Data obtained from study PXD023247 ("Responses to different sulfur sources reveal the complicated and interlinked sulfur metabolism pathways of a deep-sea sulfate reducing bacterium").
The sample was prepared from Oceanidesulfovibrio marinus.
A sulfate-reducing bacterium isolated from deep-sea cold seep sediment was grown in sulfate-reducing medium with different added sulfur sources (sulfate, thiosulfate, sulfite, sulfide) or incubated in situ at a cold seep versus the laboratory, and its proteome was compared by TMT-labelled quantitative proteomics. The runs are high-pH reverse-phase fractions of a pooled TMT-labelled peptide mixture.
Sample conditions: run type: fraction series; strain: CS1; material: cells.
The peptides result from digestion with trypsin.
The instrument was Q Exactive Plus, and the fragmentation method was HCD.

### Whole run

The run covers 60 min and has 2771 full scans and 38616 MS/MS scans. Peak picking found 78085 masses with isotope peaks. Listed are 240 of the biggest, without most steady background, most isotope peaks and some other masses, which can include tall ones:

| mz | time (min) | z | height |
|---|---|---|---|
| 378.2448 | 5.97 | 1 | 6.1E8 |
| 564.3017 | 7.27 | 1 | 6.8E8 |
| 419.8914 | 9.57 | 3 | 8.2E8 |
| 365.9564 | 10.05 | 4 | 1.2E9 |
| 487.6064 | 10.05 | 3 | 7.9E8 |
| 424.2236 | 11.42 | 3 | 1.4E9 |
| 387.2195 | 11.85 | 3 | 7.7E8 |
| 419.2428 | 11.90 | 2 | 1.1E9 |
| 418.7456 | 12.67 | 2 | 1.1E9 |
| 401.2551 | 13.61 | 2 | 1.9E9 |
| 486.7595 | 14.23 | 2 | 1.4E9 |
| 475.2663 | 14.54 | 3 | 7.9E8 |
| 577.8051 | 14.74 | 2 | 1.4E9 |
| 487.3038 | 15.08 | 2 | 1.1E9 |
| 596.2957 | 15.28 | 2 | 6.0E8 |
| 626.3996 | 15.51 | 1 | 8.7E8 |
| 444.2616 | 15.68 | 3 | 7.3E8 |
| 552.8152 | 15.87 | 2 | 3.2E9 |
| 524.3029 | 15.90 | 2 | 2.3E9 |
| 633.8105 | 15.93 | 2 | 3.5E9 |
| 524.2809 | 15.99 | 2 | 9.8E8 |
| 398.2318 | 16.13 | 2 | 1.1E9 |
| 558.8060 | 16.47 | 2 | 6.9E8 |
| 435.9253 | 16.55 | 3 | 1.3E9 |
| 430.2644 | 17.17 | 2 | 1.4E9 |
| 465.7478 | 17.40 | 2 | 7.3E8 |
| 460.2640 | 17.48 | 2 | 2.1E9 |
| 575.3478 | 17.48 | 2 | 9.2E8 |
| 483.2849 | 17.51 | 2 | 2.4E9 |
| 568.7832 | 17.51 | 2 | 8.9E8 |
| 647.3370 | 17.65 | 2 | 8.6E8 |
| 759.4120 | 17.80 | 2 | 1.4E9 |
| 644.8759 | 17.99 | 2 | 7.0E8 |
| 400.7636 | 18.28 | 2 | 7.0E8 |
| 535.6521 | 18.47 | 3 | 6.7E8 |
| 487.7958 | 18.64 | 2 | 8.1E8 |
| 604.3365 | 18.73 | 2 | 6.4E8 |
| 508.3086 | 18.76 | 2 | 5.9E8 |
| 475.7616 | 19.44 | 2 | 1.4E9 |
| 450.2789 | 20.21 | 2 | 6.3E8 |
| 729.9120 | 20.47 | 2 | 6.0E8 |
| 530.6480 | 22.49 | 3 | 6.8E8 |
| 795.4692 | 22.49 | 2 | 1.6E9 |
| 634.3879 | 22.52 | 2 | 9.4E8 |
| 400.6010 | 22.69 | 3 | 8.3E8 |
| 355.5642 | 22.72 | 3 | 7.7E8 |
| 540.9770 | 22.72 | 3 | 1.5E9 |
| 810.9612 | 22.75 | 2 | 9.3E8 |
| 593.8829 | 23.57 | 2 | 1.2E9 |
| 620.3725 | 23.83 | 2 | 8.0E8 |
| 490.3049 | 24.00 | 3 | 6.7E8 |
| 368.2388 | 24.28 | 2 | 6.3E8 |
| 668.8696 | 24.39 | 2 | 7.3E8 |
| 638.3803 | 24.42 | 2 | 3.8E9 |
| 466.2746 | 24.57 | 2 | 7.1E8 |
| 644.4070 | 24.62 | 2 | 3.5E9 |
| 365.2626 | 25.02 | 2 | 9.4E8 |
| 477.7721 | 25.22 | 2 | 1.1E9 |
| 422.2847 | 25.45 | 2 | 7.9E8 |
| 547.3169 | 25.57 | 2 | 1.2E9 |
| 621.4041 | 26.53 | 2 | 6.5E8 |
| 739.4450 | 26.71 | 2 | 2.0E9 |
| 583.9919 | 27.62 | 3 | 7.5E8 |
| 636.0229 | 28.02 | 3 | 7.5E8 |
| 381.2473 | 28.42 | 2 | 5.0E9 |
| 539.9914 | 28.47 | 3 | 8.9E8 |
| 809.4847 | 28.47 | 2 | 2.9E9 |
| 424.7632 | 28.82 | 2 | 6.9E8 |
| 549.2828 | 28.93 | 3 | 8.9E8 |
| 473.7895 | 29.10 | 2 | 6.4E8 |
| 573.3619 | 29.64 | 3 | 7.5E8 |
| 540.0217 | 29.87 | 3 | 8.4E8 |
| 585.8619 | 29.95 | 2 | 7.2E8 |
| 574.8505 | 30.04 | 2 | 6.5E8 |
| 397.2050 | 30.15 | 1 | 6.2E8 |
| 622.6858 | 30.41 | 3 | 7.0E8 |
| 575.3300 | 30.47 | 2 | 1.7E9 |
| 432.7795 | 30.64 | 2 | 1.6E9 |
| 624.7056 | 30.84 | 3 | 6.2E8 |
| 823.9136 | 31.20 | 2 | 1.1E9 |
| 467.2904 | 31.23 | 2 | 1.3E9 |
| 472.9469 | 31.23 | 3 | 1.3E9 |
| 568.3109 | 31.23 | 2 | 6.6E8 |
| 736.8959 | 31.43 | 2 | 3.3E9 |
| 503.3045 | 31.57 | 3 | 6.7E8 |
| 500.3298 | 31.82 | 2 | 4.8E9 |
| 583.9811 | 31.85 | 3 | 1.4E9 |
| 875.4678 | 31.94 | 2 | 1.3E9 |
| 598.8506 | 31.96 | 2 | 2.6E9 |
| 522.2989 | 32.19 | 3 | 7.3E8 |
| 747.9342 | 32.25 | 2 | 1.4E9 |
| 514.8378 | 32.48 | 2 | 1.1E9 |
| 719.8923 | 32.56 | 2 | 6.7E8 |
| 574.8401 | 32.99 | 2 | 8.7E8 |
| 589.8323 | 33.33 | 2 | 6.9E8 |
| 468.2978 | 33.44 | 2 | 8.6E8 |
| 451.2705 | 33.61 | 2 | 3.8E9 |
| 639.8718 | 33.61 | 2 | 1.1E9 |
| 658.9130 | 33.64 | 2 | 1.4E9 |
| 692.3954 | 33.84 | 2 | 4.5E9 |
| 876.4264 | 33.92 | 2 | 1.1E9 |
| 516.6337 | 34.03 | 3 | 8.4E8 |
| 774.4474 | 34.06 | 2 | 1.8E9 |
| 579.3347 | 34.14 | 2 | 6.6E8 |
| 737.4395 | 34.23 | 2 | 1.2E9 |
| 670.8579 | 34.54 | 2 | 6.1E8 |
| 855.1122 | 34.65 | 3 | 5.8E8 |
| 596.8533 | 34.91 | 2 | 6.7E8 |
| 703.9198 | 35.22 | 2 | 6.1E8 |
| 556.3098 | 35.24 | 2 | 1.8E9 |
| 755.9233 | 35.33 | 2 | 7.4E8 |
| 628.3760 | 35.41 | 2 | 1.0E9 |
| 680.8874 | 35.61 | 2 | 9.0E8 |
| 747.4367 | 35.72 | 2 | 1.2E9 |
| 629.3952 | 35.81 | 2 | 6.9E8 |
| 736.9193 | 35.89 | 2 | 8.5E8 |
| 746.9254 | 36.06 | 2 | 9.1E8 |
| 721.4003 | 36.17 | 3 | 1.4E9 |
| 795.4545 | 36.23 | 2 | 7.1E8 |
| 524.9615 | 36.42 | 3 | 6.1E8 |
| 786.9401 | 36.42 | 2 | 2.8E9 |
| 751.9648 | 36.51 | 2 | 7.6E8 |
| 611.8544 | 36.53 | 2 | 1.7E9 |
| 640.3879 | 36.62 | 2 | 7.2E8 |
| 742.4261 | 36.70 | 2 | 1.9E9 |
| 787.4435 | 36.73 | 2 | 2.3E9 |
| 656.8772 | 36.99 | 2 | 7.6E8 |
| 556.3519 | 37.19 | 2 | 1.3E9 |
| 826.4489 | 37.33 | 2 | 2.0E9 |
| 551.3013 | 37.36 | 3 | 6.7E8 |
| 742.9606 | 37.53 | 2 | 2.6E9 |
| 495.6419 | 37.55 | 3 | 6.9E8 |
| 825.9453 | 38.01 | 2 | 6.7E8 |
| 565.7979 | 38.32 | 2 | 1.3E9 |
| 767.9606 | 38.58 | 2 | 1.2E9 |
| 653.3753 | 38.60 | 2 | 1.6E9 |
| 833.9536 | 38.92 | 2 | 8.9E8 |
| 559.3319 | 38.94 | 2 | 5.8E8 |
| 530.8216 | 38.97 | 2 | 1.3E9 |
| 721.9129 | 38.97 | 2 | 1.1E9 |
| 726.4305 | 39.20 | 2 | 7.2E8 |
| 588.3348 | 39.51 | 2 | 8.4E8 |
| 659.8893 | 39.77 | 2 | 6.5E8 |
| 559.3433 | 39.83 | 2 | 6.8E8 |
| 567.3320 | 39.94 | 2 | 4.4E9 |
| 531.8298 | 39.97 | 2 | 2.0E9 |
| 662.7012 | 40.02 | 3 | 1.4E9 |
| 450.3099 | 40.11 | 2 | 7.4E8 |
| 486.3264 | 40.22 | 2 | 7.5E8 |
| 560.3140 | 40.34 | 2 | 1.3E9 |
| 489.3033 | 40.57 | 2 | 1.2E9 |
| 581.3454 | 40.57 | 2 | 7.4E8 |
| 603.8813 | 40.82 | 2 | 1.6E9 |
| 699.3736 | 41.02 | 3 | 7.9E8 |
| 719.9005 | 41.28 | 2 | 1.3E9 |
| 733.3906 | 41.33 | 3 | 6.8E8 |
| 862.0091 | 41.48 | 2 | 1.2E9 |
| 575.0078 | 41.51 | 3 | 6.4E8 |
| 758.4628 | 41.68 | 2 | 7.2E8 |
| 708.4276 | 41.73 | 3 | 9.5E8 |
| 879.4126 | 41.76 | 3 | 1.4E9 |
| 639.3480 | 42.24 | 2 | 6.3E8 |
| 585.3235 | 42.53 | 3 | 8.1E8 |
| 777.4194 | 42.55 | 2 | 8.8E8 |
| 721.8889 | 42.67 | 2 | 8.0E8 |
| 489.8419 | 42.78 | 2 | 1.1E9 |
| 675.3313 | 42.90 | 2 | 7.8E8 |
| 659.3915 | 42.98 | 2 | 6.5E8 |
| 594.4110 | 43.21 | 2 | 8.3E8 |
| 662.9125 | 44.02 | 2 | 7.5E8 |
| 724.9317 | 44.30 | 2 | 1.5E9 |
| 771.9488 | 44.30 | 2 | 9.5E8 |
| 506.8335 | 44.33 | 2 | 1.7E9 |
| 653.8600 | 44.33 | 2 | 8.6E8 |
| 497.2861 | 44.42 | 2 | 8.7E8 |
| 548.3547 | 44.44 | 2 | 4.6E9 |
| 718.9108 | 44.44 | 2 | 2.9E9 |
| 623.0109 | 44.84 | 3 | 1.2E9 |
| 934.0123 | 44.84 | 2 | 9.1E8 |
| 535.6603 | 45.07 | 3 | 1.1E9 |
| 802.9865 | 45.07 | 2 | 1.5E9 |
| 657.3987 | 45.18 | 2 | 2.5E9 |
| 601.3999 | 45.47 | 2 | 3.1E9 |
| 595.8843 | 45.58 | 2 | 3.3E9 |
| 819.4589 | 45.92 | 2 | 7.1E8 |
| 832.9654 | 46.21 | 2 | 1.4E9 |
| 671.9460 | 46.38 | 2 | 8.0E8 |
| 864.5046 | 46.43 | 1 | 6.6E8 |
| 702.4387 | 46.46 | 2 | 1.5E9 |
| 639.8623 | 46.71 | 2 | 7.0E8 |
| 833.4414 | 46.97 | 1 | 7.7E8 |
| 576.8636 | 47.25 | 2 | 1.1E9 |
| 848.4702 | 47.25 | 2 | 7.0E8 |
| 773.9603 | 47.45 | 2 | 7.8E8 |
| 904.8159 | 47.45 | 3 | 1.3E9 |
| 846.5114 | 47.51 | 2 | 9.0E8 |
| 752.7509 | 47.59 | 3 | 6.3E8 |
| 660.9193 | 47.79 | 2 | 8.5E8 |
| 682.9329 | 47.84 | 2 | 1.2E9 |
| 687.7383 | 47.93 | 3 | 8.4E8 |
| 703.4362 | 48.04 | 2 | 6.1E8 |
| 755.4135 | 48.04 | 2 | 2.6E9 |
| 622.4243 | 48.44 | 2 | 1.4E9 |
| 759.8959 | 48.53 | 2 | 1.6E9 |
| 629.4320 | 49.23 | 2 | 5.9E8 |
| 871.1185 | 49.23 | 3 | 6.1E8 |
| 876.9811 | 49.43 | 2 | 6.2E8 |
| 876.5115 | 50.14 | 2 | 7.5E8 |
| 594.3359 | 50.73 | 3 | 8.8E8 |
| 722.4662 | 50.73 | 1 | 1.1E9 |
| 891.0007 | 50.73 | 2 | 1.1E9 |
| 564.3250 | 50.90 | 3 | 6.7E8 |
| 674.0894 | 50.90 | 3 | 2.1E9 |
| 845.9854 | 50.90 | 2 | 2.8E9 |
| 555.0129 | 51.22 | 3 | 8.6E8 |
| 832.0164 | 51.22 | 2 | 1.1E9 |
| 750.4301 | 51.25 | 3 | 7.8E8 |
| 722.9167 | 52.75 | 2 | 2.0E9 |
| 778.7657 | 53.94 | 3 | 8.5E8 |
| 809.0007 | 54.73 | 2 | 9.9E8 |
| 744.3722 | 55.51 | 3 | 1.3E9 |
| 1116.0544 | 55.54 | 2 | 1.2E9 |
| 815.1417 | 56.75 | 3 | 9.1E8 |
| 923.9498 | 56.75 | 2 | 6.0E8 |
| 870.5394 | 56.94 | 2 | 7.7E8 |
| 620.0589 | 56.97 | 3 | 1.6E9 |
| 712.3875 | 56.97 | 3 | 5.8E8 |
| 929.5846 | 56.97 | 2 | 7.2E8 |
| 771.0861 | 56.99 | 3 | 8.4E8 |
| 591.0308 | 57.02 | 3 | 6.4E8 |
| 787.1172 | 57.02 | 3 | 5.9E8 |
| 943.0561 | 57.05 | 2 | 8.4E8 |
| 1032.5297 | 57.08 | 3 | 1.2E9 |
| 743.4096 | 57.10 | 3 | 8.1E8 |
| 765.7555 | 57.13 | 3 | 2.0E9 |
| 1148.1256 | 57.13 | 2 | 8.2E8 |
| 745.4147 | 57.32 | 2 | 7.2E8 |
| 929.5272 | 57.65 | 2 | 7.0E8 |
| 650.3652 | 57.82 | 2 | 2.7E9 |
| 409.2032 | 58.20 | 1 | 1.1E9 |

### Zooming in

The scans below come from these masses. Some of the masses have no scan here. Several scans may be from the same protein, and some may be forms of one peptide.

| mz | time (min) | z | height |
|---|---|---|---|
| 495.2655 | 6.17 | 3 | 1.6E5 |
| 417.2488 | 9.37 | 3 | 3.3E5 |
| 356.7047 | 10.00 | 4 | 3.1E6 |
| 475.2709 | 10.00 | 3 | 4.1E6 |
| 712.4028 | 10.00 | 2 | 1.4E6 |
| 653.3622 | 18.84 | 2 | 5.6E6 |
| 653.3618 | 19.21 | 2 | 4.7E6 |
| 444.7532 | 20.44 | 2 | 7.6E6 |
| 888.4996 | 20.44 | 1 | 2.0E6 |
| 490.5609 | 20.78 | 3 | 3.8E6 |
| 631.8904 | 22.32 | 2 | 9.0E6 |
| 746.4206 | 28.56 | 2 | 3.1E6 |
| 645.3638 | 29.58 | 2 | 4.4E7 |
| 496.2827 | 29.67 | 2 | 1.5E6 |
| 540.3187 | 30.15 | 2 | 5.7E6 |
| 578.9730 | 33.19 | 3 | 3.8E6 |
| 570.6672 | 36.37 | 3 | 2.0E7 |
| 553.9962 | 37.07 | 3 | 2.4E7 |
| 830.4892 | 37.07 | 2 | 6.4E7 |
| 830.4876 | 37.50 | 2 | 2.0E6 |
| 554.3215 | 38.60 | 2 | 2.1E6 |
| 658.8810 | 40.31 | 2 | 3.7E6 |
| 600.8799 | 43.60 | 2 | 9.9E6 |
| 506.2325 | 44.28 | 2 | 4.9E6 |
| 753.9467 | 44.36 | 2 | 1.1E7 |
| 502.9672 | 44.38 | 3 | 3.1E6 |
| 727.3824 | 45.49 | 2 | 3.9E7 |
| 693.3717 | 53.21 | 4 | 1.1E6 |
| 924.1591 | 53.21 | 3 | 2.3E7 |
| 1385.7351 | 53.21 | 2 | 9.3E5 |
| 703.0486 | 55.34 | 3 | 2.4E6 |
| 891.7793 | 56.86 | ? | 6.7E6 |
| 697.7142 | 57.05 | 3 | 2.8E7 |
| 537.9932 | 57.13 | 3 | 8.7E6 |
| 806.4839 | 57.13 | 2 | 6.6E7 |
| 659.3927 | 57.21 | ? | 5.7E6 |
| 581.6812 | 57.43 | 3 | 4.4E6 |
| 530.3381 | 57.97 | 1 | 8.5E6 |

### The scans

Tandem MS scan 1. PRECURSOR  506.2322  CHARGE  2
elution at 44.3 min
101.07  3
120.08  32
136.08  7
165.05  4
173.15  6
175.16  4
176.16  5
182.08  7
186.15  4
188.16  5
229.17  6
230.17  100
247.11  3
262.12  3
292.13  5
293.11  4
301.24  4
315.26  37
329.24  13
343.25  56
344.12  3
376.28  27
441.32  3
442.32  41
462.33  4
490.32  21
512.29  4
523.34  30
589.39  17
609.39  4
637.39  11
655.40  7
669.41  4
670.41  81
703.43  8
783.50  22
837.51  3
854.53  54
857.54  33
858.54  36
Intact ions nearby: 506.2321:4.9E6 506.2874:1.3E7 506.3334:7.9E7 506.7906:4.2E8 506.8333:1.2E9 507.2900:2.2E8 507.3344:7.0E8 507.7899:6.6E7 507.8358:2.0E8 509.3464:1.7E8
Putative IDs: unidentified

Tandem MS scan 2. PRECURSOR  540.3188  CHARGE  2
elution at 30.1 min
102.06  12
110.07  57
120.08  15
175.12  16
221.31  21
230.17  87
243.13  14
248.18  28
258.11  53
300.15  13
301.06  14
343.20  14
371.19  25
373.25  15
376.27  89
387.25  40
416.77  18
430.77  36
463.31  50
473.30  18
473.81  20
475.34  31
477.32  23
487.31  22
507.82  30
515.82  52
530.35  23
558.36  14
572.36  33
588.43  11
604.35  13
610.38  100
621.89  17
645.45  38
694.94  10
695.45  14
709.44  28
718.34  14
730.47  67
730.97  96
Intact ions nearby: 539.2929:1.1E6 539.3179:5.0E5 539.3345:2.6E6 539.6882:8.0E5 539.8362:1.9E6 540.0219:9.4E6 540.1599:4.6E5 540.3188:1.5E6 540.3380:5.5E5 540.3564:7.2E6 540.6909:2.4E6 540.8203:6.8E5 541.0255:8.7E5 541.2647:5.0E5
Putative IDs:
* AGELVFSK(+229.16) (99%)
Identified fragments: 102.06 [immonium E]; 120.08 [immonium F]; 230.17 [whole tag]; 258.11 [b3+]; 300.15 [int. GEL]; 343.20 [a4+]; 371.19 [b4+]; 376.27 [y1+]; 463.31 [y2+]; 610.38 [y3+]; 709.44 [y4+]

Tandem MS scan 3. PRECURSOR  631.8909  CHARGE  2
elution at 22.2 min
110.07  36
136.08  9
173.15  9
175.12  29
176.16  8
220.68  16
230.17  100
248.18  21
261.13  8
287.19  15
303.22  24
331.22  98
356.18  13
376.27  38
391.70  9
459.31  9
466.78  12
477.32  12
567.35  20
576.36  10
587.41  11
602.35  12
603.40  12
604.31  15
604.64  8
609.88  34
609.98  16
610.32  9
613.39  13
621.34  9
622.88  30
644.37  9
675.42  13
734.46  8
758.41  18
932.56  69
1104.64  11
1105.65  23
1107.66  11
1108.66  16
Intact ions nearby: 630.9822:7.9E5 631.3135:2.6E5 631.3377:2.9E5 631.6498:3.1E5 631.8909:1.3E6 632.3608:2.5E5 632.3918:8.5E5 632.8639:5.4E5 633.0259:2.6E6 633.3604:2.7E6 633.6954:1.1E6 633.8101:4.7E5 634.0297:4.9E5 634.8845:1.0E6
Putative IDs:
* (+229.16)-TPTSGLTK(+229.16) (98%)
Identified fragments: 230.17 [whole tag]; 303.22 [a1+]; 331.22 [b1+]; 376.27 [y1+]; 459.31 [y2-H2O+]; 466.78 [y7++]; 477.32 [y2+]; 622.88 [p-H2O++]; 734.46 [y5+]; 932.56 [y7+]

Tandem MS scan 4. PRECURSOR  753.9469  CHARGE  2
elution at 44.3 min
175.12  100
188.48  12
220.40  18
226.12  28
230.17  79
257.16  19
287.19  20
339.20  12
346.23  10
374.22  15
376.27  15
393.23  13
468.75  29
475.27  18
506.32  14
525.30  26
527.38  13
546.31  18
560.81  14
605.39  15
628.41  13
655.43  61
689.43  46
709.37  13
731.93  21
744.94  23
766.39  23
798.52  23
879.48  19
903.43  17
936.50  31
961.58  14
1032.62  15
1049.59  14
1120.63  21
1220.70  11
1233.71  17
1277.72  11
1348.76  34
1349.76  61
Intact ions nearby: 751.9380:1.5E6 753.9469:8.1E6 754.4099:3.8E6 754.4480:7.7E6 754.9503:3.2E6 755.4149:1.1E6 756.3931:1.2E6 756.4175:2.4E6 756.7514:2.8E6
Putative IDs:
* (+229.16)-GSTAYGIGLALVR (99%)
Identified fragments: 175.12 [y1+]; 230.17 [whole tag]; 257.16 [y2-NH3+]; 287.19 [b1+]; 346.23 [a2+]; 374.22 [b2+]; 475.27 [b3+]; 546.31 [b4+]; 628.41 [y6+]; 709.37 [b5+]; 744.94 [p-H2O++]; 766.39 [b6+]; 798.52 [y8+]; 879.48 [b7+]; 936.50 [b8+]; 961.58 [y9+]; 1032.62 [y10+]; 1049.59 [b9+]; 1120.63 [b10+]; 1220.70 [y12+]; 1233.71 [b11+]

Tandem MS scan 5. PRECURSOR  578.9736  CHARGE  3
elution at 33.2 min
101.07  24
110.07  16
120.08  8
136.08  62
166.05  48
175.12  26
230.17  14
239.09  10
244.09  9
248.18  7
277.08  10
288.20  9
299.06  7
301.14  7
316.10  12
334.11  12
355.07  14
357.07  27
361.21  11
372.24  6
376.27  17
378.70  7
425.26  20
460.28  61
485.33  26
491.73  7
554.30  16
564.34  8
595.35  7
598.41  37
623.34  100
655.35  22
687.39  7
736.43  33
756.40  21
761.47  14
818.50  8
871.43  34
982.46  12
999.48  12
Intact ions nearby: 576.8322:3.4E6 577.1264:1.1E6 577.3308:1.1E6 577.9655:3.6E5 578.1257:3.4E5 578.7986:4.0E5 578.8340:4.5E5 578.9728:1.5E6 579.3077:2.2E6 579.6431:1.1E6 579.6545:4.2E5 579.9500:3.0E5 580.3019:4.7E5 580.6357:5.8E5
Putative IDs:
* (+229.16)-MVYLQDTTEHLR (99%)
Identified fragments: 101.07 [immonium Q]; 110.07 [immonium H]; 136.08 [immonium Y]; 175.12 [y1+]; 230.17 [whole tag]; 244.09 [int. QD]; 288.20 [y2+]; 361.21 [b1+]; 378.70 [y6++]; 425.26 [y3+]; 460.28 [b2+]; 491.73 [y8-NH3++]; 554.30 [y4+]; 595.35 [a3+]; 623.34 [b3+]; 655.35 [y5+]; 736.43 [b4+]; 756.40 [y6+]; 871.43 [y7+]; 982.46 [y8-NH3+]; 999.48 [y8+]

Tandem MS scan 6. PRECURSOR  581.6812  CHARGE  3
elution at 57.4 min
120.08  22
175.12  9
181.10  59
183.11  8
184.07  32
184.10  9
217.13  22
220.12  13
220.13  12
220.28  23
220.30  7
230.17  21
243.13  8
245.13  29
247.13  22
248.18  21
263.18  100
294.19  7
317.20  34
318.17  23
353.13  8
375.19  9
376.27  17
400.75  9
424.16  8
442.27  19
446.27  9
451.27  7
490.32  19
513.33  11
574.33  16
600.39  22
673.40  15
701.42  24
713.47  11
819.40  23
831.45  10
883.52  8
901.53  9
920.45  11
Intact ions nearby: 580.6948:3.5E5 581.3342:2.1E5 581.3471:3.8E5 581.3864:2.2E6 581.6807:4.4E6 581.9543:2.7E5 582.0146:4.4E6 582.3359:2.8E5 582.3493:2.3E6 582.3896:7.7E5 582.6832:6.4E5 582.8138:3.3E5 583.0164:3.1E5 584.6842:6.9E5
Putative IDs:
* (+229.16)-SLGILEN(+0.98)LVQGLTR (80%)
* (+229.16)-SLGILENLVQGLTR selected as M+1 (10%)
A deamidated peptide is hard to tell from a heavier isotope of the unmodified one.
Identified fragments, taking the likeliest candidate: 175.12 [y1+]; 230.17 [whole tag]; 317.20 [b1+]; 446.27 [y4+]; 574.33 [y5+]; 600.39 [b4+]; 673.40 [y6+]; 713.47 [b5+]

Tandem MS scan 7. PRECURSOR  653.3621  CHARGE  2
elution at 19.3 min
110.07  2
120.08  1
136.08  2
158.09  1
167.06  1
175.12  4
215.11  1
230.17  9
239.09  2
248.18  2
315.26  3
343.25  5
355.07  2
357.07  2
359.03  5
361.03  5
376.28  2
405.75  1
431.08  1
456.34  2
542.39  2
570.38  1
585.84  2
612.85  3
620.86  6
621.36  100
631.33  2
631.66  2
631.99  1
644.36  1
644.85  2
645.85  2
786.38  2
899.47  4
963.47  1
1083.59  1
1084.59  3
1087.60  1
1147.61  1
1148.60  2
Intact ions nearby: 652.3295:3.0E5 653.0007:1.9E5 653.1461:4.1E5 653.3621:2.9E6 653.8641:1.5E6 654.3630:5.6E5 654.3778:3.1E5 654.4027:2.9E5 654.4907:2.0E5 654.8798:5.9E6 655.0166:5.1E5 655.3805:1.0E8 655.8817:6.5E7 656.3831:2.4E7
Putative IDs:
* (+229.16)-IINM(+15.99)ASQAGR (90%)
Identified fragments: 158.09 [y1-NH3+]; 175.12 [y1+]; 215.11 [y2-NH3+]; 230.17 [whole tag]; 315.26 [a1+]; 343.25 [b1+]; 456.34 [b2+]; 542.39 [a3+]; 570.38 [b3+]; 621.36 [p-CH4SO++]; 644.36 [p-H2O++]; 786.38 [y8-CH4SO+]; 899.47 [y9-CH4SO+]; 963.47 [y9+]

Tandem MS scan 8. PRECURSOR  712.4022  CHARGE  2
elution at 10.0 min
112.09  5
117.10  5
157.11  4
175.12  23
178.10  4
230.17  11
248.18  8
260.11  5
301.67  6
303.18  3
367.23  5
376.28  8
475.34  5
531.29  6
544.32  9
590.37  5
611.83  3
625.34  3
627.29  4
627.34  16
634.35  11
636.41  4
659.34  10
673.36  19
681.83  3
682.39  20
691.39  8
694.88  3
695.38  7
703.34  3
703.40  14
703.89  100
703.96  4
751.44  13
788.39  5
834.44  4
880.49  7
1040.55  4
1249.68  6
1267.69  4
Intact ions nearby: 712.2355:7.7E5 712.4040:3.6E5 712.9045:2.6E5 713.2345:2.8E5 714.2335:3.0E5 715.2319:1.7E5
Putative IDs:
* (+229.16)-HIRDELQQR (99%)
Identified fragments: 112.09 [immonium R-NH3]; 157.11 [y1-H2O+]; 175.12 [y1+]; 230.17 [whole tag]; 303.18 [y2+]; 367.23 [b1+]; 544.32 [y4+]; 625.34 [b8++]; 636.41 [b3+]; 673.36 [y5+]; 703.40 [p-H2O++]; 703.89 [p-NH3++]; 751.44 [b4+]; 788.39 [y6+]; 880.49 [b5+]; 1040.55 [y8-NH3+]; 1249.68 [b8+]

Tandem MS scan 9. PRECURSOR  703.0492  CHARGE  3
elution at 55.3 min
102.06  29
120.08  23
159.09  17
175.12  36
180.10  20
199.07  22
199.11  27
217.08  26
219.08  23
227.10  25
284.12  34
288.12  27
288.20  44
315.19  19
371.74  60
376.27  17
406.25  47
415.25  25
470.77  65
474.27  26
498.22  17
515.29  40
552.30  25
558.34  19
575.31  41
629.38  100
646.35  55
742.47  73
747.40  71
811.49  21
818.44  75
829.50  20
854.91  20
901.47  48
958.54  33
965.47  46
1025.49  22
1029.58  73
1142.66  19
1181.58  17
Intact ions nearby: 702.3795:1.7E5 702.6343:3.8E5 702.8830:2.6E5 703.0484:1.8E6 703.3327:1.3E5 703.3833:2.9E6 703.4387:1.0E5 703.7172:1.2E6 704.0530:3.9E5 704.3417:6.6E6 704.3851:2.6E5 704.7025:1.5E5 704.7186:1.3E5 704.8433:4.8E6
Putative IDs:
* (+229.16)-LTNAISEAIM(+15.99)ATATGEIR (99%)
Identified fragments: 102.06 [immonium E]; 175.12 [y1+]; 199.07 [int. SE-H2O]; 217.08 [int. SE]; 219.08 [int. M(+15.99)A]; 288.12 [int. SEA]; 288.20 [y2+]; 474.27 [y4+]; 558.34 [b3+]; 575.31 [y5+]; 629.38 [b4+]; 646.35 [y6+]; 742.47 [b5+]; 747.40 [y7+]; 811.49 [b6-H2O+]; 818.44 [y8+]; 829.50 [b6+]; 901.47 [y9-CH4SO+]; 958.54 [b7+]; 965.47 [y9+]; 1029.58 [b8+]; 1142.66 [b9+]

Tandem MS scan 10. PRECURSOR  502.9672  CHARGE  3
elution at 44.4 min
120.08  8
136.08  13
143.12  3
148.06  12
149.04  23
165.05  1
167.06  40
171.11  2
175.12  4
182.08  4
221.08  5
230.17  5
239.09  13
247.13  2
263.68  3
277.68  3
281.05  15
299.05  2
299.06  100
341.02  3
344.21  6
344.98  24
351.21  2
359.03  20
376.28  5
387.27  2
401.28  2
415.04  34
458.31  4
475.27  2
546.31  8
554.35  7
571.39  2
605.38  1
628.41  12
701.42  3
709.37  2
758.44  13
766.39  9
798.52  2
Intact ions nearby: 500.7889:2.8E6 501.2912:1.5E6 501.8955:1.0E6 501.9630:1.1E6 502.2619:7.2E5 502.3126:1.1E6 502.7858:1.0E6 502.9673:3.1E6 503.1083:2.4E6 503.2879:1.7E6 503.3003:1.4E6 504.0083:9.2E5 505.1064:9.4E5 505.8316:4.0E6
The same neutral mass as scan 4, in a different charge state and at about the same time. The peaks in common include scan 4's b3+, b4+, b5+, b6+, y1+, y6+ and y8+.
Putative IDs:
* (+229.16)-GSTAYGIGLALVR (90%)
Identified fragments: 136.08 [immonium Y]; 175.12 [y1+]; 230.17 [whole tag]; 387.27 [y3+]; 458.31 [y4+]; 475.27 [b3+]; 546.31 [b4+]; 571.39 [y5+]; 628.41 [y6+]; 709.37 [b5+]; 766.39 [b6+]; 798.52 [y8+]

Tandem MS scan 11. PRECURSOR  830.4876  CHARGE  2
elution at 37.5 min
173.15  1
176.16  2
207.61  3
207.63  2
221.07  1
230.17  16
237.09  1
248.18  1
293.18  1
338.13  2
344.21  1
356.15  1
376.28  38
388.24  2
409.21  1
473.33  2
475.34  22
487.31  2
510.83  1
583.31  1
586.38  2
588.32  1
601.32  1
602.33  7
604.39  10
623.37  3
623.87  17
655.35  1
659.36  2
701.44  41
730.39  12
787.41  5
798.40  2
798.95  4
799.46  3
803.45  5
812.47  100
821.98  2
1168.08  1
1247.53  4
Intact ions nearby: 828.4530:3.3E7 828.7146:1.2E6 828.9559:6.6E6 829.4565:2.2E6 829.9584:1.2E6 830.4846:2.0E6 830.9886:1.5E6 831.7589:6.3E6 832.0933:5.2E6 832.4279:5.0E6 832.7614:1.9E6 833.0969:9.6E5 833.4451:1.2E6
Putative IDs:
* (+229.16)-GETAINELNLK(+229.16) (60%)
Identified fragments: 230.17 [whole tag]; 376.28 [y1+]; 388.24 [a2+]; 586.38 [y3-NH3+]; 588.32 [b4+]; 821.98 [p-NH3++]

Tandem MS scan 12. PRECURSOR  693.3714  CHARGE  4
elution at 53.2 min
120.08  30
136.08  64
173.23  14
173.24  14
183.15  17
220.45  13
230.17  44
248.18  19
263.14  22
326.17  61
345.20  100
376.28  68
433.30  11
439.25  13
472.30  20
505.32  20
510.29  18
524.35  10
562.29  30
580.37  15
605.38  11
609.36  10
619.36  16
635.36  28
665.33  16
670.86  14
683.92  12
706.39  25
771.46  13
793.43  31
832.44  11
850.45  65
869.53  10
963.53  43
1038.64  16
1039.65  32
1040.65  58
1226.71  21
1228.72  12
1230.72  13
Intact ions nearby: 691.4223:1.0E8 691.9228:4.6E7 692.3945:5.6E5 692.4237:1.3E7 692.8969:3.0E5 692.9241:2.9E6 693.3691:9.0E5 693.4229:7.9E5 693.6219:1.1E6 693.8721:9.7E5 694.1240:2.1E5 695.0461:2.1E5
Putative IDs:
* (+229.16)-ELYSQLPLDIAVENYSSNEK(+229.16) (90%)
Identified fragments: 136.08 [immonium Y]; 230.17 [whole tag]; 326.17 [int. PLD]; 376.28 [y1+]; 439.25 [int. LPLD]; 472.30 [b2+]; 505.32 [y2+]; 510.29 [int. PLDIA]; 609.36 [int. PLDIAV]; 619.36 [y3+]; 635.36 [b3+]; 706.39 [y4+]; 793.43 [y5+]; 832.44 [b5-H2O+]; 850.45 [b5+]; 963.53 [b6+]

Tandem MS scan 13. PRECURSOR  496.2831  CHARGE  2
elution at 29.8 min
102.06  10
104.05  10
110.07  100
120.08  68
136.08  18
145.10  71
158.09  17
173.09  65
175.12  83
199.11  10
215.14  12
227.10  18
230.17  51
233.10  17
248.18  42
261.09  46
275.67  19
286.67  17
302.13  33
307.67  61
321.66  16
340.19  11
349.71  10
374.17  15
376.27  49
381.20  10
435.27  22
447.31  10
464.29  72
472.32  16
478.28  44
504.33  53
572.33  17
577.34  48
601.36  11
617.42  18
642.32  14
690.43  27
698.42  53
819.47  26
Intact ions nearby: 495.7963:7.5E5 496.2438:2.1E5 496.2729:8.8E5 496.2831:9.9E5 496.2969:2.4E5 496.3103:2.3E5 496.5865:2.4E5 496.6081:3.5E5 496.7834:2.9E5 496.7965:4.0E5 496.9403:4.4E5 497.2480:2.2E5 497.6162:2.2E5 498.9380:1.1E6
Putative IDs: not identified

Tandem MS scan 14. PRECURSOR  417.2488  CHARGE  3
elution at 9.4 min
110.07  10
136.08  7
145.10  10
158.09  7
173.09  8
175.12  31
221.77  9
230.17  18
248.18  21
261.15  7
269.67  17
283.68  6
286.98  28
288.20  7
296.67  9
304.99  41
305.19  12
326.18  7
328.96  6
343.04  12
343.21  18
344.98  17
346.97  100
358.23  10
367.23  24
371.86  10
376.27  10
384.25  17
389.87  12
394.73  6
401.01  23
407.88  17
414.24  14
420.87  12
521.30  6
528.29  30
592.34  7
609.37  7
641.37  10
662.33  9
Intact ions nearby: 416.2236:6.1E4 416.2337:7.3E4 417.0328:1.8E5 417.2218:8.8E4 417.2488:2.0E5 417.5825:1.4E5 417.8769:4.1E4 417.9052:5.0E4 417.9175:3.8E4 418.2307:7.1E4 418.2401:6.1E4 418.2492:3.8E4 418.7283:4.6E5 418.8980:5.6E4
Putative IDs: none found

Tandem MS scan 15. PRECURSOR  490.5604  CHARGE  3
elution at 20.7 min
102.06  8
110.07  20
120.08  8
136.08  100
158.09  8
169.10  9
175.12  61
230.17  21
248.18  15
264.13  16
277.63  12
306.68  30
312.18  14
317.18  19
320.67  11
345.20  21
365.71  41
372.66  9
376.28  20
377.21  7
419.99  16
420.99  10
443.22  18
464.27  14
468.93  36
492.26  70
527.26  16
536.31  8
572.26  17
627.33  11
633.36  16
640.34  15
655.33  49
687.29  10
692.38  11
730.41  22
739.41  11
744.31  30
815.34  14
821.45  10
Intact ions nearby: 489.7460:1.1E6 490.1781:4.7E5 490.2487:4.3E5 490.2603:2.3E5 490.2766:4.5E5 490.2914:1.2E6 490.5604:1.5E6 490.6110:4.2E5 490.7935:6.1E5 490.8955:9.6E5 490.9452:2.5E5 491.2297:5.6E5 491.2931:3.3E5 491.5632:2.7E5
Putative IDs:
* (+229.16)-DFYAGDEMHR (99%)
Identified fragments: 102.06 [immonium E]; 110.07 [immonium H]; 120.08 [immonium F]; 136.08 [immonium Y]; 158.09 [y1-NH3+]; 175.12 [y1+]; 230.17 [whole tag]; 277.63 [y4-H2O++]; 312.18 [y2+]; 345.20 [b1+]; 372.66 [y6++]; 443.22 [y3+]; 464.27 [a2+]; 492.26 [b2+]; 572.26 [y4+]; 627.33 [a3+]; 655.33 [b3+]; 687.29 [y5+]; 744.31 [y6+]; 815.34 [y7+]
Probably co-isolated: (+229.16)-HC(+57.02)IVPPC(+57.02)K(+229.16)/3 at m/z 490.28, with 376.28 [y1+]; 527.26 [b2+]; 536.31 [y2+]; 633.36 [y3+]; 640.34 [b3+]; 730.41 [y4+]; 739.41 [b4+]

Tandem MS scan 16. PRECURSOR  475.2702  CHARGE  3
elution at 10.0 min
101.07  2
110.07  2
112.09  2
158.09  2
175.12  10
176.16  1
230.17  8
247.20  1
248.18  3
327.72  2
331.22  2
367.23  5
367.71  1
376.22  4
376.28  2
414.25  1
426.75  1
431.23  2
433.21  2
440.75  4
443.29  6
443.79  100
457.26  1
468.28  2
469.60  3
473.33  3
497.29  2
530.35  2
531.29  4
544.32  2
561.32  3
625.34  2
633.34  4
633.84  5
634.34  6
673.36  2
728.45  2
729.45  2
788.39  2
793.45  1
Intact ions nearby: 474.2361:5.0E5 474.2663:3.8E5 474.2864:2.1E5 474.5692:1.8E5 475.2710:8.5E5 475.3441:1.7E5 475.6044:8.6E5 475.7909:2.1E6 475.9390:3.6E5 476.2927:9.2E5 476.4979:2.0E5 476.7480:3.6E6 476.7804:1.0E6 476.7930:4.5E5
Same neutral mass as scan 8, at another charge and at about the same time. Recurring here: scan 8's b1+, b8++, y1+, y4+, y5+ and y6+.
Putative IDs:
* (+229.16)-HIRDELQQR (99%)
Identified fragments: 101.07 [immonium Q]; 110.07 [immonium H]; 112.09 [immonium R-NH3]; 158.09 [y1-NH3+]; 175.12 [y1+]; 230.17 [whole tag]; 367.23 [b1+]; 367.71 [b4-NH3++]; 376.22 [b4++]; 431.23 [y3+]; 440.75 [b5++]; 469.60 [p-NH3+++]; 497.29 [b6++]; 544.32 [y4+]; 561.32 [b7++]; 625.34 [b8++]; 673.36 [y5+]; 788.39 [y6+]

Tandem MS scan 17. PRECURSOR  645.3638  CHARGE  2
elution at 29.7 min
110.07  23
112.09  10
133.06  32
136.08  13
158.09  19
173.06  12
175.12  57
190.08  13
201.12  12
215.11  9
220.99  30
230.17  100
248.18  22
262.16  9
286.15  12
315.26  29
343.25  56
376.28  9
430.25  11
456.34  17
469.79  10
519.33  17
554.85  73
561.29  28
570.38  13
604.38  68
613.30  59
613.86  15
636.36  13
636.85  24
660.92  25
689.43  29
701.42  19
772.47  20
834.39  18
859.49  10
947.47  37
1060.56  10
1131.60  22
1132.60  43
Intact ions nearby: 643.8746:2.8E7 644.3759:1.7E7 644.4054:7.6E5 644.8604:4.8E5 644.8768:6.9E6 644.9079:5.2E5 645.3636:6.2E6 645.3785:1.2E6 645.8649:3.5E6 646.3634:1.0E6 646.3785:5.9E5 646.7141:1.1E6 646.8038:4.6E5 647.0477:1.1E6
Relative to scan 7, the neutral mass is about 16.00 Da lighter. The peaks in common include scan 7's b1+, b2+, b3+ and y1+. Moved by the same mass: scan 7's y9+ to 947.47.
Putative IDs:
* (+229.16)-IINMASQAGR (99%)
Identified fragments: 112.09 [immonium R-NH3]; 158.09 [y1-NH3+]; 175.12 [y1+]; 215.11 [y2-NH3+]; 230.17 [whole tag]; 286.15 [y3-NH3+]; 315.26 [a1+]; 343.25 [b1+]; 456.34 [b2+]; 570.38 [b3+]; 636.36 [p-H2O++]; 636.85 [p-NH3++]; 701.42 [b4+]; 772.47 [b5+]; 834.39 [y8+]; 859.49 [b6+]; 947.47 [y9+]

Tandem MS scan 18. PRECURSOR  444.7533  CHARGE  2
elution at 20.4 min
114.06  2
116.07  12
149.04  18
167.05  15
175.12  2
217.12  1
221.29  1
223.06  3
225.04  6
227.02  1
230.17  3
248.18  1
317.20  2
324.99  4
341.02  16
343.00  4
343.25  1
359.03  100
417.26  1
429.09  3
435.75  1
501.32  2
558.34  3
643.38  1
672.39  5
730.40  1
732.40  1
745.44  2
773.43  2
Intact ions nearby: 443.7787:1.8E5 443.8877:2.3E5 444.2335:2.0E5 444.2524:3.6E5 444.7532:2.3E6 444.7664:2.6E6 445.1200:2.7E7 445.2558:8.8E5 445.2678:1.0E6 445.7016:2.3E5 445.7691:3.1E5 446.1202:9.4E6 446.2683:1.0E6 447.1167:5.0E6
Putative IDs:
* (+229.16)-IGTGNTP (90%)
Identified fragments: 116.07 [y1+]; 217.12 [y2+]; 230.17 [whole tag]; 343.25 [b1+]; 435.75 [p-H2O++]; 501.32 [b3+]; 558.34 [b4+]; 672.39 [b5+]; 745.44 [a6+]; 773.43 [b6+]

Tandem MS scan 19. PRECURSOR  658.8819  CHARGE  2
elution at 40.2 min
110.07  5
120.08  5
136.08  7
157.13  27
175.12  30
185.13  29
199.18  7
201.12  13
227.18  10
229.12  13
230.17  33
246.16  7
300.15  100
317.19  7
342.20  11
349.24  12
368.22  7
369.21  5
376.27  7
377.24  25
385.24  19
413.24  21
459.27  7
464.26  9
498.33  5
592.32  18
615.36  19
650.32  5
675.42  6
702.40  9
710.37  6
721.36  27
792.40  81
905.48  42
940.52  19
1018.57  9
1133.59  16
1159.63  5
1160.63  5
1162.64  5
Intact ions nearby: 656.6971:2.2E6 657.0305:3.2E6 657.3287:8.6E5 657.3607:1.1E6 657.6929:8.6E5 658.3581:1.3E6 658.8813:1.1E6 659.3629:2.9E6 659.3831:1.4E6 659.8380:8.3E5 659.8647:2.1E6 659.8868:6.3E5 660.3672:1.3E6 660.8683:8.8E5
Putative IDs:
* (+229.16)-FPLDGAQLAR (90%)
Identified fragments: 120.08 [immonium F]; 175.12 [y1+]; 230.17 [whole tag]; 246.16 [y2+]; 349.24 [a1+]; 377.24 [b1+]; 615.36 [y6+]; 702.40 [b4+]; 940.52 [y9+]

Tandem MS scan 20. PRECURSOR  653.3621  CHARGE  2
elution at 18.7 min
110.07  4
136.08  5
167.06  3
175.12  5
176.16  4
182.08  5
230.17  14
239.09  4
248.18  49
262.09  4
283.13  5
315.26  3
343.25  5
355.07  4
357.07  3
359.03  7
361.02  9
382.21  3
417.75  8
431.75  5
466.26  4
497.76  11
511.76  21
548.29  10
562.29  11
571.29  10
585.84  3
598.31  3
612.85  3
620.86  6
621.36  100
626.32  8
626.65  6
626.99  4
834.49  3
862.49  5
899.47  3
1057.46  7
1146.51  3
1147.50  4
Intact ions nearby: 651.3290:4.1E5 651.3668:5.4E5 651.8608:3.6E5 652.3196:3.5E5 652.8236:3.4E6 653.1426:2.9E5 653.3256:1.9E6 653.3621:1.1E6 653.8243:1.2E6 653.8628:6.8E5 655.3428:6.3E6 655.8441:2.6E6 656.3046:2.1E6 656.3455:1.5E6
Putative IDs:
* (+229.16)-IINM(+15.99)ASQAGR (60%)
Identified fragments: 175.12 [y1+]; 230.17 [whole tag]; 315.26 [a1+]; 343.25 [b1+]; 571.29 [y6-H2O+]; 621.36 [p-CH4SO++]; 899.47 [y9-CH4SO+]

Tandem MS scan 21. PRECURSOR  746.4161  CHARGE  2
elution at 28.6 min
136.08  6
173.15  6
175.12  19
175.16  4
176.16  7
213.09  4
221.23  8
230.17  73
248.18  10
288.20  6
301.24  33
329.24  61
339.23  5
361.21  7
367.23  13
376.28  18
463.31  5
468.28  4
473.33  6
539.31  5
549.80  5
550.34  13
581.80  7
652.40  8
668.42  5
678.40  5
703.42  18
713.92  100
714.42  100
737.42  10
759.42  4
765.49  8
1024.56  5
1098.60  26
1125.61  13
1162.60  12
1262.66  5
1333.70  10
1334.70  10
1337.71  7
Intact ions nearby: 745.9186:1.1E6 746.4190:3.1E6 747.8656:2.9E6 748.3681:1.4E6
Putative IDs:
* (+229.16)-HTALIFQNYR (90%)
Identified fragments: 136.08 [immonium Y]; 175.12 [y1+]; 230.17 [whole tag]; 339.23 [a1+]; 367.23 [b1+]; 468.28 [b2+]; 539.31 [b3+]; 652.40 [b4+]; 737.42 [p-H2O++]; 765.49 [b5+]; 1024.56 [y8+]; 1125.61 [y9+]

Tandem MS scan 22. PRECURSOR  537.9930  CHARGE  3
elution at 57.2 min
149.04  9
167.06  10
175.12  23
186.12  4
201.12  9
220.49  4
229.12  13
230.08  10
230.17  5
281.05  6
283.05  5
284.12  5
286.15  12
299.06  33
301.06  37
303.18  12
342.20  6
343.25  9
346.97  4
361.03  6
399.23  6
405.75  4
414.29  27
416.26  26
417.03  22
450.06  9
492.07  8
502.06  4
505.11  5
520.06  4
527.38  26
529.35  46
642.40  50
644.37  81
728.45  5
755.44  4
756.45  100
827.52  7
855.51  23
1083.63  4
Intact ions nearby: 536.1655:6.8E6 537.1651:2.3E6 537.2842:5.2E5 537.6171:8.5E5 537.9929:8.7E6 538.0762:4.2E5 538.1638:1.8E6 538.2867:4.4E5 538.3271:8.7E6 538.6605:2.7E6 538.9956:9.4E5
Putative IDs:
* (+229.16)-LALDNVLDILQR (99%)
Identified fragments: 175.12 [y1+]; 201.12 [int. LD-CO]; 229.12 [int. LD]; 230.08 [int. DN]; 230.17 [whole tag]; 286.15 [y2-NH3+]; 303.18 [y2+]; 342.20 [int. LDI]; 343.25 [b1+]; 399.23 [y3-NH3+]; 414.29 [b2+]; 416.26 [y3+]; 527.38 [b3+]; 529.35 [y4+]; 642.40 [b4+]; 644.37 [y5+]; 728.45 [a5+]; 756.45 [b5+]; 827.52 [a6+]; 855.51 [b6+]; 1083.63 [b8+]

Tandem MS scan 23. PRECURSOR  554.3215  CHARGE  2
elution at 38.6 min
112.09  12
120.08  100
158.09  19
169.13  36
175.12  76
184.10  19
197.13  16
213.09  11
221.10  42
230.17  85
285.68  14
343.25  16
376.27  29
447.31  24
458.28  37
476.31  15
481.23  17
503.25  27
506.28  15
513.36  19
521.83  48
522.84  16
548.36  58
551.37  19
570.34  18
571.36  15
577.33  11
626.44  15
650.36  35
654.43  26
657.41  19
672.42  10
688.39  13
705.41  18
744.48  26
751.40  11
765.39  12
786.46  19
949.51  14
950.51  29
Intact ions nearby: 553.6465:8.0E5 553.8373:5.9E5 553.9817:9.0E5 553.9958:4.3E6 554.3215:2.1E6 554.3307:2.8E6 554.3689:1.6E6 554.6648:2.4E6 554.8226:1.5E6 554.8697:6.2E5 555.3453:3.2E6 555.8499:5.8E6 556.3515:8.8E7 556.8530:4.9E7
Putative IDs:
* (+229.16)-LDLTNFR (99%)
Identified fragments: 112.09 [immonium R-NH3]; 120.08 [immonium F]; 158.09 [y1-NH3+]; 175.12 [y1+]; 230.17 [whole tag]; 343.25 [b1+]; 458.28 [b2+]; 571.36 [b3+]; 650.36 [y5+]; 672.42 [b4+]; 765.39 [y6+]; 786.46 [b5+]

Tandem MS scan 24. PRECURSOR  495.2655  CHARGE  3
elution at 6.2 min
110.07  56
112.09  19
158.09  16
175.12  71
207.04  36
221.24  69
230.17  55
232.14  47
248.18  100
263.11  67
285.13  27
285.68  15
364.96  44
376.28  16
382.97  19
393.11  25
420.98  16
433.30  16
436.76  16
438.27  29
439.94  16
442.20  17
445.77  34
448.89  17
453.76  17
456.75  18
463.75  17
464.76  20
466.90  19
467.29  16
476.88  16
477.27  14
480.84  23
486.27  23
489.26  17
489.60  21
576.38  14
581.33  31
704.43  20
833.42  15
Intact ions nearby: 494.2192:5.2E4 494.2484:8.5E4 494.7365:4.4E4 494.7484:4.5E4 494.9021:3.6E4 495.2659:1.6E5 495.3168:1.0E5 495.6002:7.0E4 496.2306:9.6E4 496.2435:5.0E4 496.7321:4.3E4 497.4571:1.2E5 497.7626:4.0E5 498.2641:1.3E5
Putative IDs: no confident match

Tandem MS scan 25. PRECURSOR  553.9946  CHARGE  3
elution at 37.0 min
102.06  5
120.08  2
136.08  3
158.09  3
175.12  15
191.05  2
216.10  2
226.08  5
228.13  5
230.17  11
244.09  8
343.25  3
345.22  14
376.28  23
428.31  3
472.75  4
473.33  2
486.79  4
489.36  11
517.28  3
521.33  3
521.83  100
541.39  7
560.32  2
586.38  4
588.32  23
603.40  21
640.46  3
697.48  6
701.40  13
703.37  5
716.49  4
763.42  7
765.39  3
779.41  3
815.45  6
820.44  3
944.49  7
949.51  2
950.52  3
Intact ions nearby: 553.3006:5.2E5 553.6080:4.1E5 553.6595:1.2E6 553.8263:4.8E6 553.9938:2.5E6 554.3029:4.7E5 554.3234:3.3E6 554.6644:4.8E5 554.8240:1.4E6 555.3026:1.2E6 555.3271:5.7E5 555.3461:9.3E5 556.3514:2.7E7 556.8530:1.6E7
Putative IDs:
* (+229.16)-GETAINELNLK(+229.16) (99%)
Identified fragments: 102.06 [immonium E]; 230.17 [whole tag]; 376.28 [y1+]; 489.36 [y2+]; 517.28 [b3+]; 560.32 [a4+]; 586.38 [y3-NH3+]; 588.32 [b4+]; 603.40 [y3+]; 701.40 [b5+]; 716.49 [y4+]; 815.45 [b6+]; 944.49 [b7+]

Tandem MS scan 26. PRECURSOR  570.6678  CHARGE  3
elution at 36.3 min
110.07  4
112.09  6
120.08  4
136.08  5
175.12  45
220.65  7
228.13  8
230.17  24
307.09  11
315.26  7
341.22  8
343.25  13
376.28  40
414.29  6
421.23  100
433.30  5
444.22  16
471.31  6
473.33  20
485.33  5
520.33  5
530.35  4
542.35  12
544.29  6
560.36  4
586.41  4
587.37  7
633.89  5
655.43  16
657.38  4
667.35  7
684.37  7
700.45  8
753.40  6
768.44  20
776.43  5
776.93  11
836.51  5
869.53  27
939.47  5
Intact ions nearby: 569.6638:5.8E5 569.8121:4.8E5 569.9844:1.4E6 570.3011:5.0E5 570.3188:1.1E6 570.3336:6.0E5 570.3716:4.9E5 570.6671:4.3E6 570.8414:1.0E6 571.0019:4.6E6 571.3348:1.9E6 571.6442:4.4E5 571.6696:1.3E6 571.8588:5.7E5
Putative IDs:
* (+229.16)-LAAGLVDAGLRPGDR (99%)
Identified fragments: 112.09 [immonium R-NH3]; 175.12 [y1+]; 230.17 [whole tag]; 315.26 [a1+]; 341.22 [int. AGLV]; 343.25 [b1+]; 414.29 [b2+]; 421.23 [y8++]; 444.22 [y4+]; 485.33 [b3+]; 542.35 [b4+]; 633.89 [b11++]; 655.43 [b5+]; 684.37 [y14++]; 753.40 [y7-NH3+]; 768.44 [b14++]; 869.53 [b7+]; 939.47 [y9-NH3+]

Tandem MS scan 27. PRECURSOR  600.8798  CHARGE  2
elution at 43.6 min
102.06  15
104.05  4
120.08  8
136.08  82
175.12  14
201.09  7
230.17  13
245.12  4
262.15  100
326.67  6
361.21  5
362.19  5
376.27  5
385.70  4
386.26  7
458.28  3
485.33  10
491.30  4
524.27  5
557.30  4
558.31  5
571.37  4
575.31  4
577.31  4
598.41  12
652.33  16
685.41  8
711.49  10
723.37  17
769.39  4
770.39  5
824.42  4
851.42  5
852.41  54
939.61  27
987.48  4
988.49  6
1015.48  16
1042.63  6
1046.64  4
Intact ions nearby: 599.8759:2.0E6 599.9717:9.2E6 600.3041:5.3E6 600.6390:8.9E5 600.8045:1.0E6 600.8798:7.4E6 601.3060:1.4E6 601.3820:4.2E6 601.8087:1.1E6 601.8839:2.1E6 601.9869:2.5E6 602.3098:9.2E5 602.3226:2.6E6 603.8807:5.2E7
Putative IDs:
* (+229.16)-GVVILLDSR (99%)
Identified fragments: 175.12 [y1+]; 230.17 [whole tag]; 245.12 [y2-NH3+]; 262.15 [y2+]; 386.26 [b2+]; 485.33 [b3+]; 598.41 [b4+]; 711.49 [b5+]; 939.61 [b7+]

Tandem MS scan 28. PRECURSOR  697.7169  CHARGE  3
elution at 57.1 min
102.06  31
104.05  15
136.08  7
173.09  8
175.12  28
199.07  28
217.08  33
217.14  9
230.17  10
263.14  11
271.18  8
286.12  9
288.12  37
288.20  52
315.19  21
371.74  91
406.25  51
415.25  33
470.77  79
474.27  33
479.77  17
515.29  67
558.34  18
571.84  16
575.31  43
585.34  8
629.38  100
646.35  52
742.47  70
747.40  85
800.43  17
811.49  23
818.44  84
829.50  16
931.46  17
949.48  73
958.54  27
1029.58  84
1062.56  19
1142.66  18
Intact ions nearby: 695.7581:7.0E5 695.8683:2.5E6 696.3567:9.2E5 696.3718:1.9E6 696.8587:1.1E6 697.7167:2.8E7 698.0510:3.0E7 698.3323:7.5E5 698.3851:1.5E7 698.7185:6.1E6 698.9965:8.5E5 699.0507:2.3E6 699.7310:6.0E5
Against scan 9, the neutral mass is about 16.00 Da lighter. The peaks in common include scan 9's b9+, y1+, y2+, y4+, y5+, y6+, y7+ and y8+. Shifted by that mass: that scan's y9+ to 949.48.
Putative IDs:
* (+229.16)-LTNAISEAIMATATGEIR (99%)
Identified fragments: 102.06 [immonium E]; 104.05 [immonium M]; 173.09 [int. AT]; 175.12 [y1+]; 199.07 [int. SE-H2O]; 217.08 [int. SE]; 230.17 [whole tag]; 271.18 [y2-NH3+]; 288.12 [int. SEA]; 288.20 [y2+]; 474.27 [y4+]; 558.34 [b3+]; 575.31 [y5+]; 629.38 [b4+]; 646.35 [y6+]; 742.47 [b5+]; 747.40 [y7+]; 800.43 [y8-H2O+]; 811.49 [b6-H2O+]; 818.44 [y8+]; 829.50 [b6+]; 931.46 [y9-H2O+]; 949.48 [y9+]; 958.54 [b7+]; 1029.58 [b8+]; 1062.56 [y10+]; 1142.66 [b9+]

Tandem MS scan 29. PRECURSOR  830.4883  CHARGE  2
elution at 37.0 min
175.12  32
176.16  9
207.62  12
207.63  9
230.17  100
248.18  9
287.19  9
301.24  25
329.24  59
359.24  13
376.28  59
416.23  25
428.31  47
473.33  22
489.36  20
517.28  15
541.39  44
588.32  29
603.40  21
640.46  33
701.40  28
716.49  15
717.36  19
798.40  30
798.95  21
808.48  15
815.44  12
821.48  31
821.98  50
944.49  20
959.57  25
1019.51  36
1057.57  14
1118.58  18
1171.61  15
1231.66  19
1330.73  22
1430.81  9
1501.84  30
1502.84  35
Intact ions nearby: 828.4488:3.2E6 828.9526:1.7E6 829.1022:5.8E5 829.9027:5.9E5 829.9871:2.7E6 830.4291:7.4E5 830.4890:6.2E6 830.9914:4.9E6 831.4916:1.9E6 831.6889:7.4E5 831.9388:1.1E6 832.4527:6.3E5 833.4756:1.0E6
Same neutral mass as scan 25, in a different charge state and at about the same time. The peaks in common include scan 25's b4+, b5+, b6+, b7+, y1+, y2+, y3+ and y4+.
Putative IDs:
* (+229.16)-GETAINELNLK(+229.16) (99%)
Identified fragments: 230.17 [whole tag]; 287.19 [b1+]; 376.28 [y1+]; 416.23 [b2+]; 489.36 [y2+]; 517.28 [b3+]; 588.32 [b4+]; 603.40 [y3+]; 701.40 [b5+]; 716.49 [y4+]; 815.44 [b6+]; 821.48 [p-H2O++]; 821.98 [p-NH3++]; 944.49 [b7+]; 959.57 [y6+]; 1057.57 [b8+]; 1171.61 [b9+]

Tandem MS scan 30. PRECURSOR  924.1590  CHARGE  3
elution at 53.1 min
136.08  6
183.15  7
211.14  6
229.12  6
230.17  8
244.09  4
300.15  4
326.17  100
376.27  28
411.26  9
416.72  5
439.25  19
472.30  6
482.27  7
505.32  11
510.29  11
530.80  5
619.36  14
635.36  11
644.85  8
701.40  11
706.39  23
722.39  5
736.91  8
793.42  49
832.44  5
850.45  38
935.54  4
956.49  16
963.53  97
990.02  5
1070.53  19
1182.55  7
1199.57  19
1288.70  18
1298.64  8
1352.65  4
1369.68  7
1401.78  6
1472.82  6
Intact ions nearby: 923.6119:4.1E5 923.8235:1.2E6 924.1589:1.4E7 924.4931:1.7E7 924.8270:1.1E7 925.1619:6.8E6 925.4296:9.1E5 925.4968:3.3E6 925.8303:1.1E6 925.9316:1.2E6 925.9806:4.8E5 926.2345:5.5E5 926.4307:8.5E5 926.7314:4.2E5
The same neutral mass as scan 12, at another charge and at about the same time. Recurring here: that scan's b3+, b5+, b6+, y1+, y2+, y3+, y4+ and y5+.
Putative IDs:
* (+229.16)-ELYSQLPLDIAVENYSSNEK(+229.16) (99%)
Identified fragments: 136.08 [immonium Y]; 183.15 [int. LP-CO]; 211.14 [int. LP]; 229.12 [int. LD]; 230.17 [whole tag]; 244.09 [int. EN]; 300.15 [int. DIA]; 326.17 [int. PLD]; 376.27 [y1+]; 439.25 [int. LPLD]; 472.30 [b2+]; 505.32 [y2+]; 510.29 [int. PLDIA]; 619.36 [y3+]; 635.36 [b3+]; 706.39 [y4+]; 722.39 [b4+]; 793.42 [y5+]; 832.44 [b5-H2O+]; 850.45 [b5+]; 935.54 [a6+]; 956.49 [y6+]; 963.53 [b6+]; 1070.53 [y7+]; 1182.55 [y8-NH3+]; 1199.57 [y8+]; 1288.70 [b9+]; 1298.64 [y9+]; 1352.65 [y10-NH3+]; 1369.68 [y10+]; 1401.78 [b10+]; 1472.82 [b11+]

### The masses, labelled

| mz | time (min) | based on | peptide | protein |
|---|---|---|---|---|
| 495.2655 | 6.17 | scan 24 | unknown | - |
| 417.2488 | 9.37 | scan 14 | unknown | - |
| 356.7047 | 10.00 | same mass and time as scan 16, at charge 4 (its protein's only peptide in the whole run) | (+229.16)-HIRDELQQR | Epoxyqueuosine reductase (A0A6P1ZHM7) (rests on one peptide) |
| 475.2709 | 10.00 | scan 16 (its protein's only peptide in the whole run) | (+229.16)-HIRDELQQR | Epoxyqueuosine reductase (A0A6P1ZHM7) (rests on one peptide) |
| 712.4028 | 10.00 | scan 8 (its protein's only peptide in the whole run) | (+229.16)-HIRDELQQR | Epoxyqueuosine reductase (A0A6P1ZHM7) (rests on one peptide) |
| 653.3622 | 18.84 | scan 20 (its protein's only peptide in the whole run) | (+229.16)-IINM(+15.99)ASQAGR (uncertain) | galactitol 2-dehydrogenase (A0A6P1ZHL5), if the peptide is right (rests on one peptide) |
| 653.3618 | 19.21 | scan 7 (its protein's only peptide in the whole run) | (+229.16)-IINM(+15.99)ASQAGR | galactitol 2-dehydrogenase (A0A6P1ZHL5) (rests on one peptide) |
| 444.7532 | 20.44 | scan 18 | (+229.16)-IGTGNTP | Cyclophilin-like domain-containing protein (A0A6P1ZD12) |
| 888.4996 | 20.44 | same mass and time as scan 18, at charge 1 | (+229.16)-IGTGNTP | Cyclophilin-like domain-containing protein (A0A6P1ZD12) |
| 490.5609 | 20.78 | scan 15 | (+229.16)-DFYAGDEMHR | Cyclophilin-like domain-containing protein (A0A6P1ZD12) |
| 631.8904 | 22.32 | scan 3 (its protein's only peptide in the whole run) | (+229.16)-TPTSGLTK(+229.16) | Uncharacterized protein (A0A6P1ZIR7) (rests on one peptide) |
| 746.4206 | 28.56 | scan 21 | (+229.16)-HTALIFQNYR | Long-chain fatty acid--CoA ligase (A0ABX6NCS5) |
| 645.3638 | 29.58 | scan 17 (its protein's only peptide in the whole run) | (+229.16)-IINMASQAGR | galactitol 2-dehydrogenase (A0A6P1ZHL5) (rests on one peptide) |
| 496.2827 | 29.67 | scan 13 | unknown | - |
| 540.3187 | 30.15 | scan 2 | AGELVFSK(+229.16) | Uncharacterized protein (A0A6P1ZKS8) |
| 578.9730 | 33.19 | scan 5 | (+229.16)-MVYLQDTTEHLR | HAMP domain-containing protein (A0ABX6NFK4) |
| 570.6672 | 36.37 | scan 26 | (+229.16)-LAAGLVDAGLRPGDR | Long-chain fatty acid--CoA ligase (A0ABX6NCS5) |
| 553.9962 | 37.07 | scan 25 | (+229.16)-GETAINELNLK(+229.16) | Uncharacterized protein (A0A6P1ZKS8) |
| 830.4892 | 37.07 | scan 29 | (+229.16)-GETAINELNLK(+229.16) | Uncharacterized protein (A0A6P1ZKS8) |
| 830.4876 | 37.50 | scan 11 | (+229.16)-GETAINELNLK(+229.16) (uncertain) | Uncharacterized protein (A0A6P1ZKS8), if the peptide is right |
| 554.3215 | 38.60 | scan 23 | (+229.16)-LDLTNFR | Cyclophilin-like domain-containing protein (A0A6P1ZD12) |
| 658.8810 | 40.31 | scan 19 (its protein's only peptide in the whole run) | (+229.16)-FPLDGAQLAR | RDD domain-containing protein (A0A6P1ZKQ1) (rests on one peptide) |
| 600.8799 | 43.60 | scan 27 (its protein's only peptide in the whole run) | (+229.16)-GVVILLDSR | engB (rests on one peptide) |
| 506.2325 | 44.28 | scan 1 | unknown | - |
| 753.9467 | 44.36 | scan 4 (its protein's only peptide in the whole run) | (+229.16)-GSTAYGIGLALVR | ldh (rests on one peptide) |
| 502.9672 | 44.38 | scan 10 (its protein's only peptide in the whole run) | (+229.16)-GSTAYGIGLALVR | ldh (rests on one peptide) |
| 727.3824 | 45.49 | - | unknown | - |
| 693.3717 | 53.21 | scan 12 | (+229.16)-ELYSQLPLDIAVENYSSNEK(+229.16) | Cyclophilin-like domain-containing protein (A0A6P1ZD12) |
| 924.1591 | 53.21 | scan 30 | (+229.16)-ELYSQLPLDIAVENYSSNEK(+229.16) | Cyclophilin-like domain-containing protein (A0A6P1ZD12) |
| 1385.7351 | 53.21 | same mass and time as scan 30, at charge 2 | (+229.16)-ELYSQLPLDIAVENYSSNEK(+229.16) | Cyclophilin-like domain-containing protein (A0A6P1ZD12) |
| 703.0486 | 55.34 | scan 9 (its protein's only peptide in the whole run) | (+229.16)-LTNAISEAIM(+15.99)ATATGEIR | Polyprenyl synthetase family protein (A0A6P1ZGX3) (rests on one peptide) |
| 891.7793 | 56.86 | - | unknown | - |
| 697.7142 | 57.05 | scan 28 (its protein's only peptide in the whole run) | (+229.16)-LTNAISEAIMATATGEIR | Polyprenyl synthetase family protein (A0A6P1ZGX3) (rests on one peptide) |
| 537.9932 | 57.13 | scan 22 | (+229.16)-LALDNVLDILQR | HAMP domain-containing protein (A0ABX6NFK4) |
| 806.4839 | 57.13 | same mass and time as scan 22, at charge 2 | (+229.16)-LALDNVLDILQR | HAMP domain-containing protein (A0ABX6NFK4) |
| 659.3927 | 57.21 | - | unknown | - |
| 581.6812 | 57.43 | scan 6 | (+229.16)-SLGILEN(+0.98)LVQGLTR (uncertain) | HAMP domain-containing protein (A0ABX6NFK4) |
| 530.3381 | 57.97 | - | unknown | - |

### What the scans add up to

- Scans 2, 25 and 29: 2 peptides of Uncharacterized protein (DQK91_03240, A0A6P1ZKS8). These scans cover residues 161-171 and 253-260 of its 270 residues. Scan 11 may belong here too.
- Scans 5, 6 and 22: 3 peptides of HAMP domain-containing protein (E8L03_09115, A0ABX6NFK4). These scans cover residues 148-159, 163-174 and 562-575 of its 582 residues.
- Scans 12, 15, 18, 23 and 30: 4 peptides of Cyclophilin-like domain-containing protein (DQK91_16420, A0A6P1ZD12). These scans cover residues 70-76, 119-128, 185-204 and 272-278 of its 278 residues.
- Scans 21 and 26: 2 peptides of Long-chain fatty acid--CoA ligase (E8L03_02525, A0ABX6NCS5). These scans cover residues 45-54 and 67-81 of its 557 residues.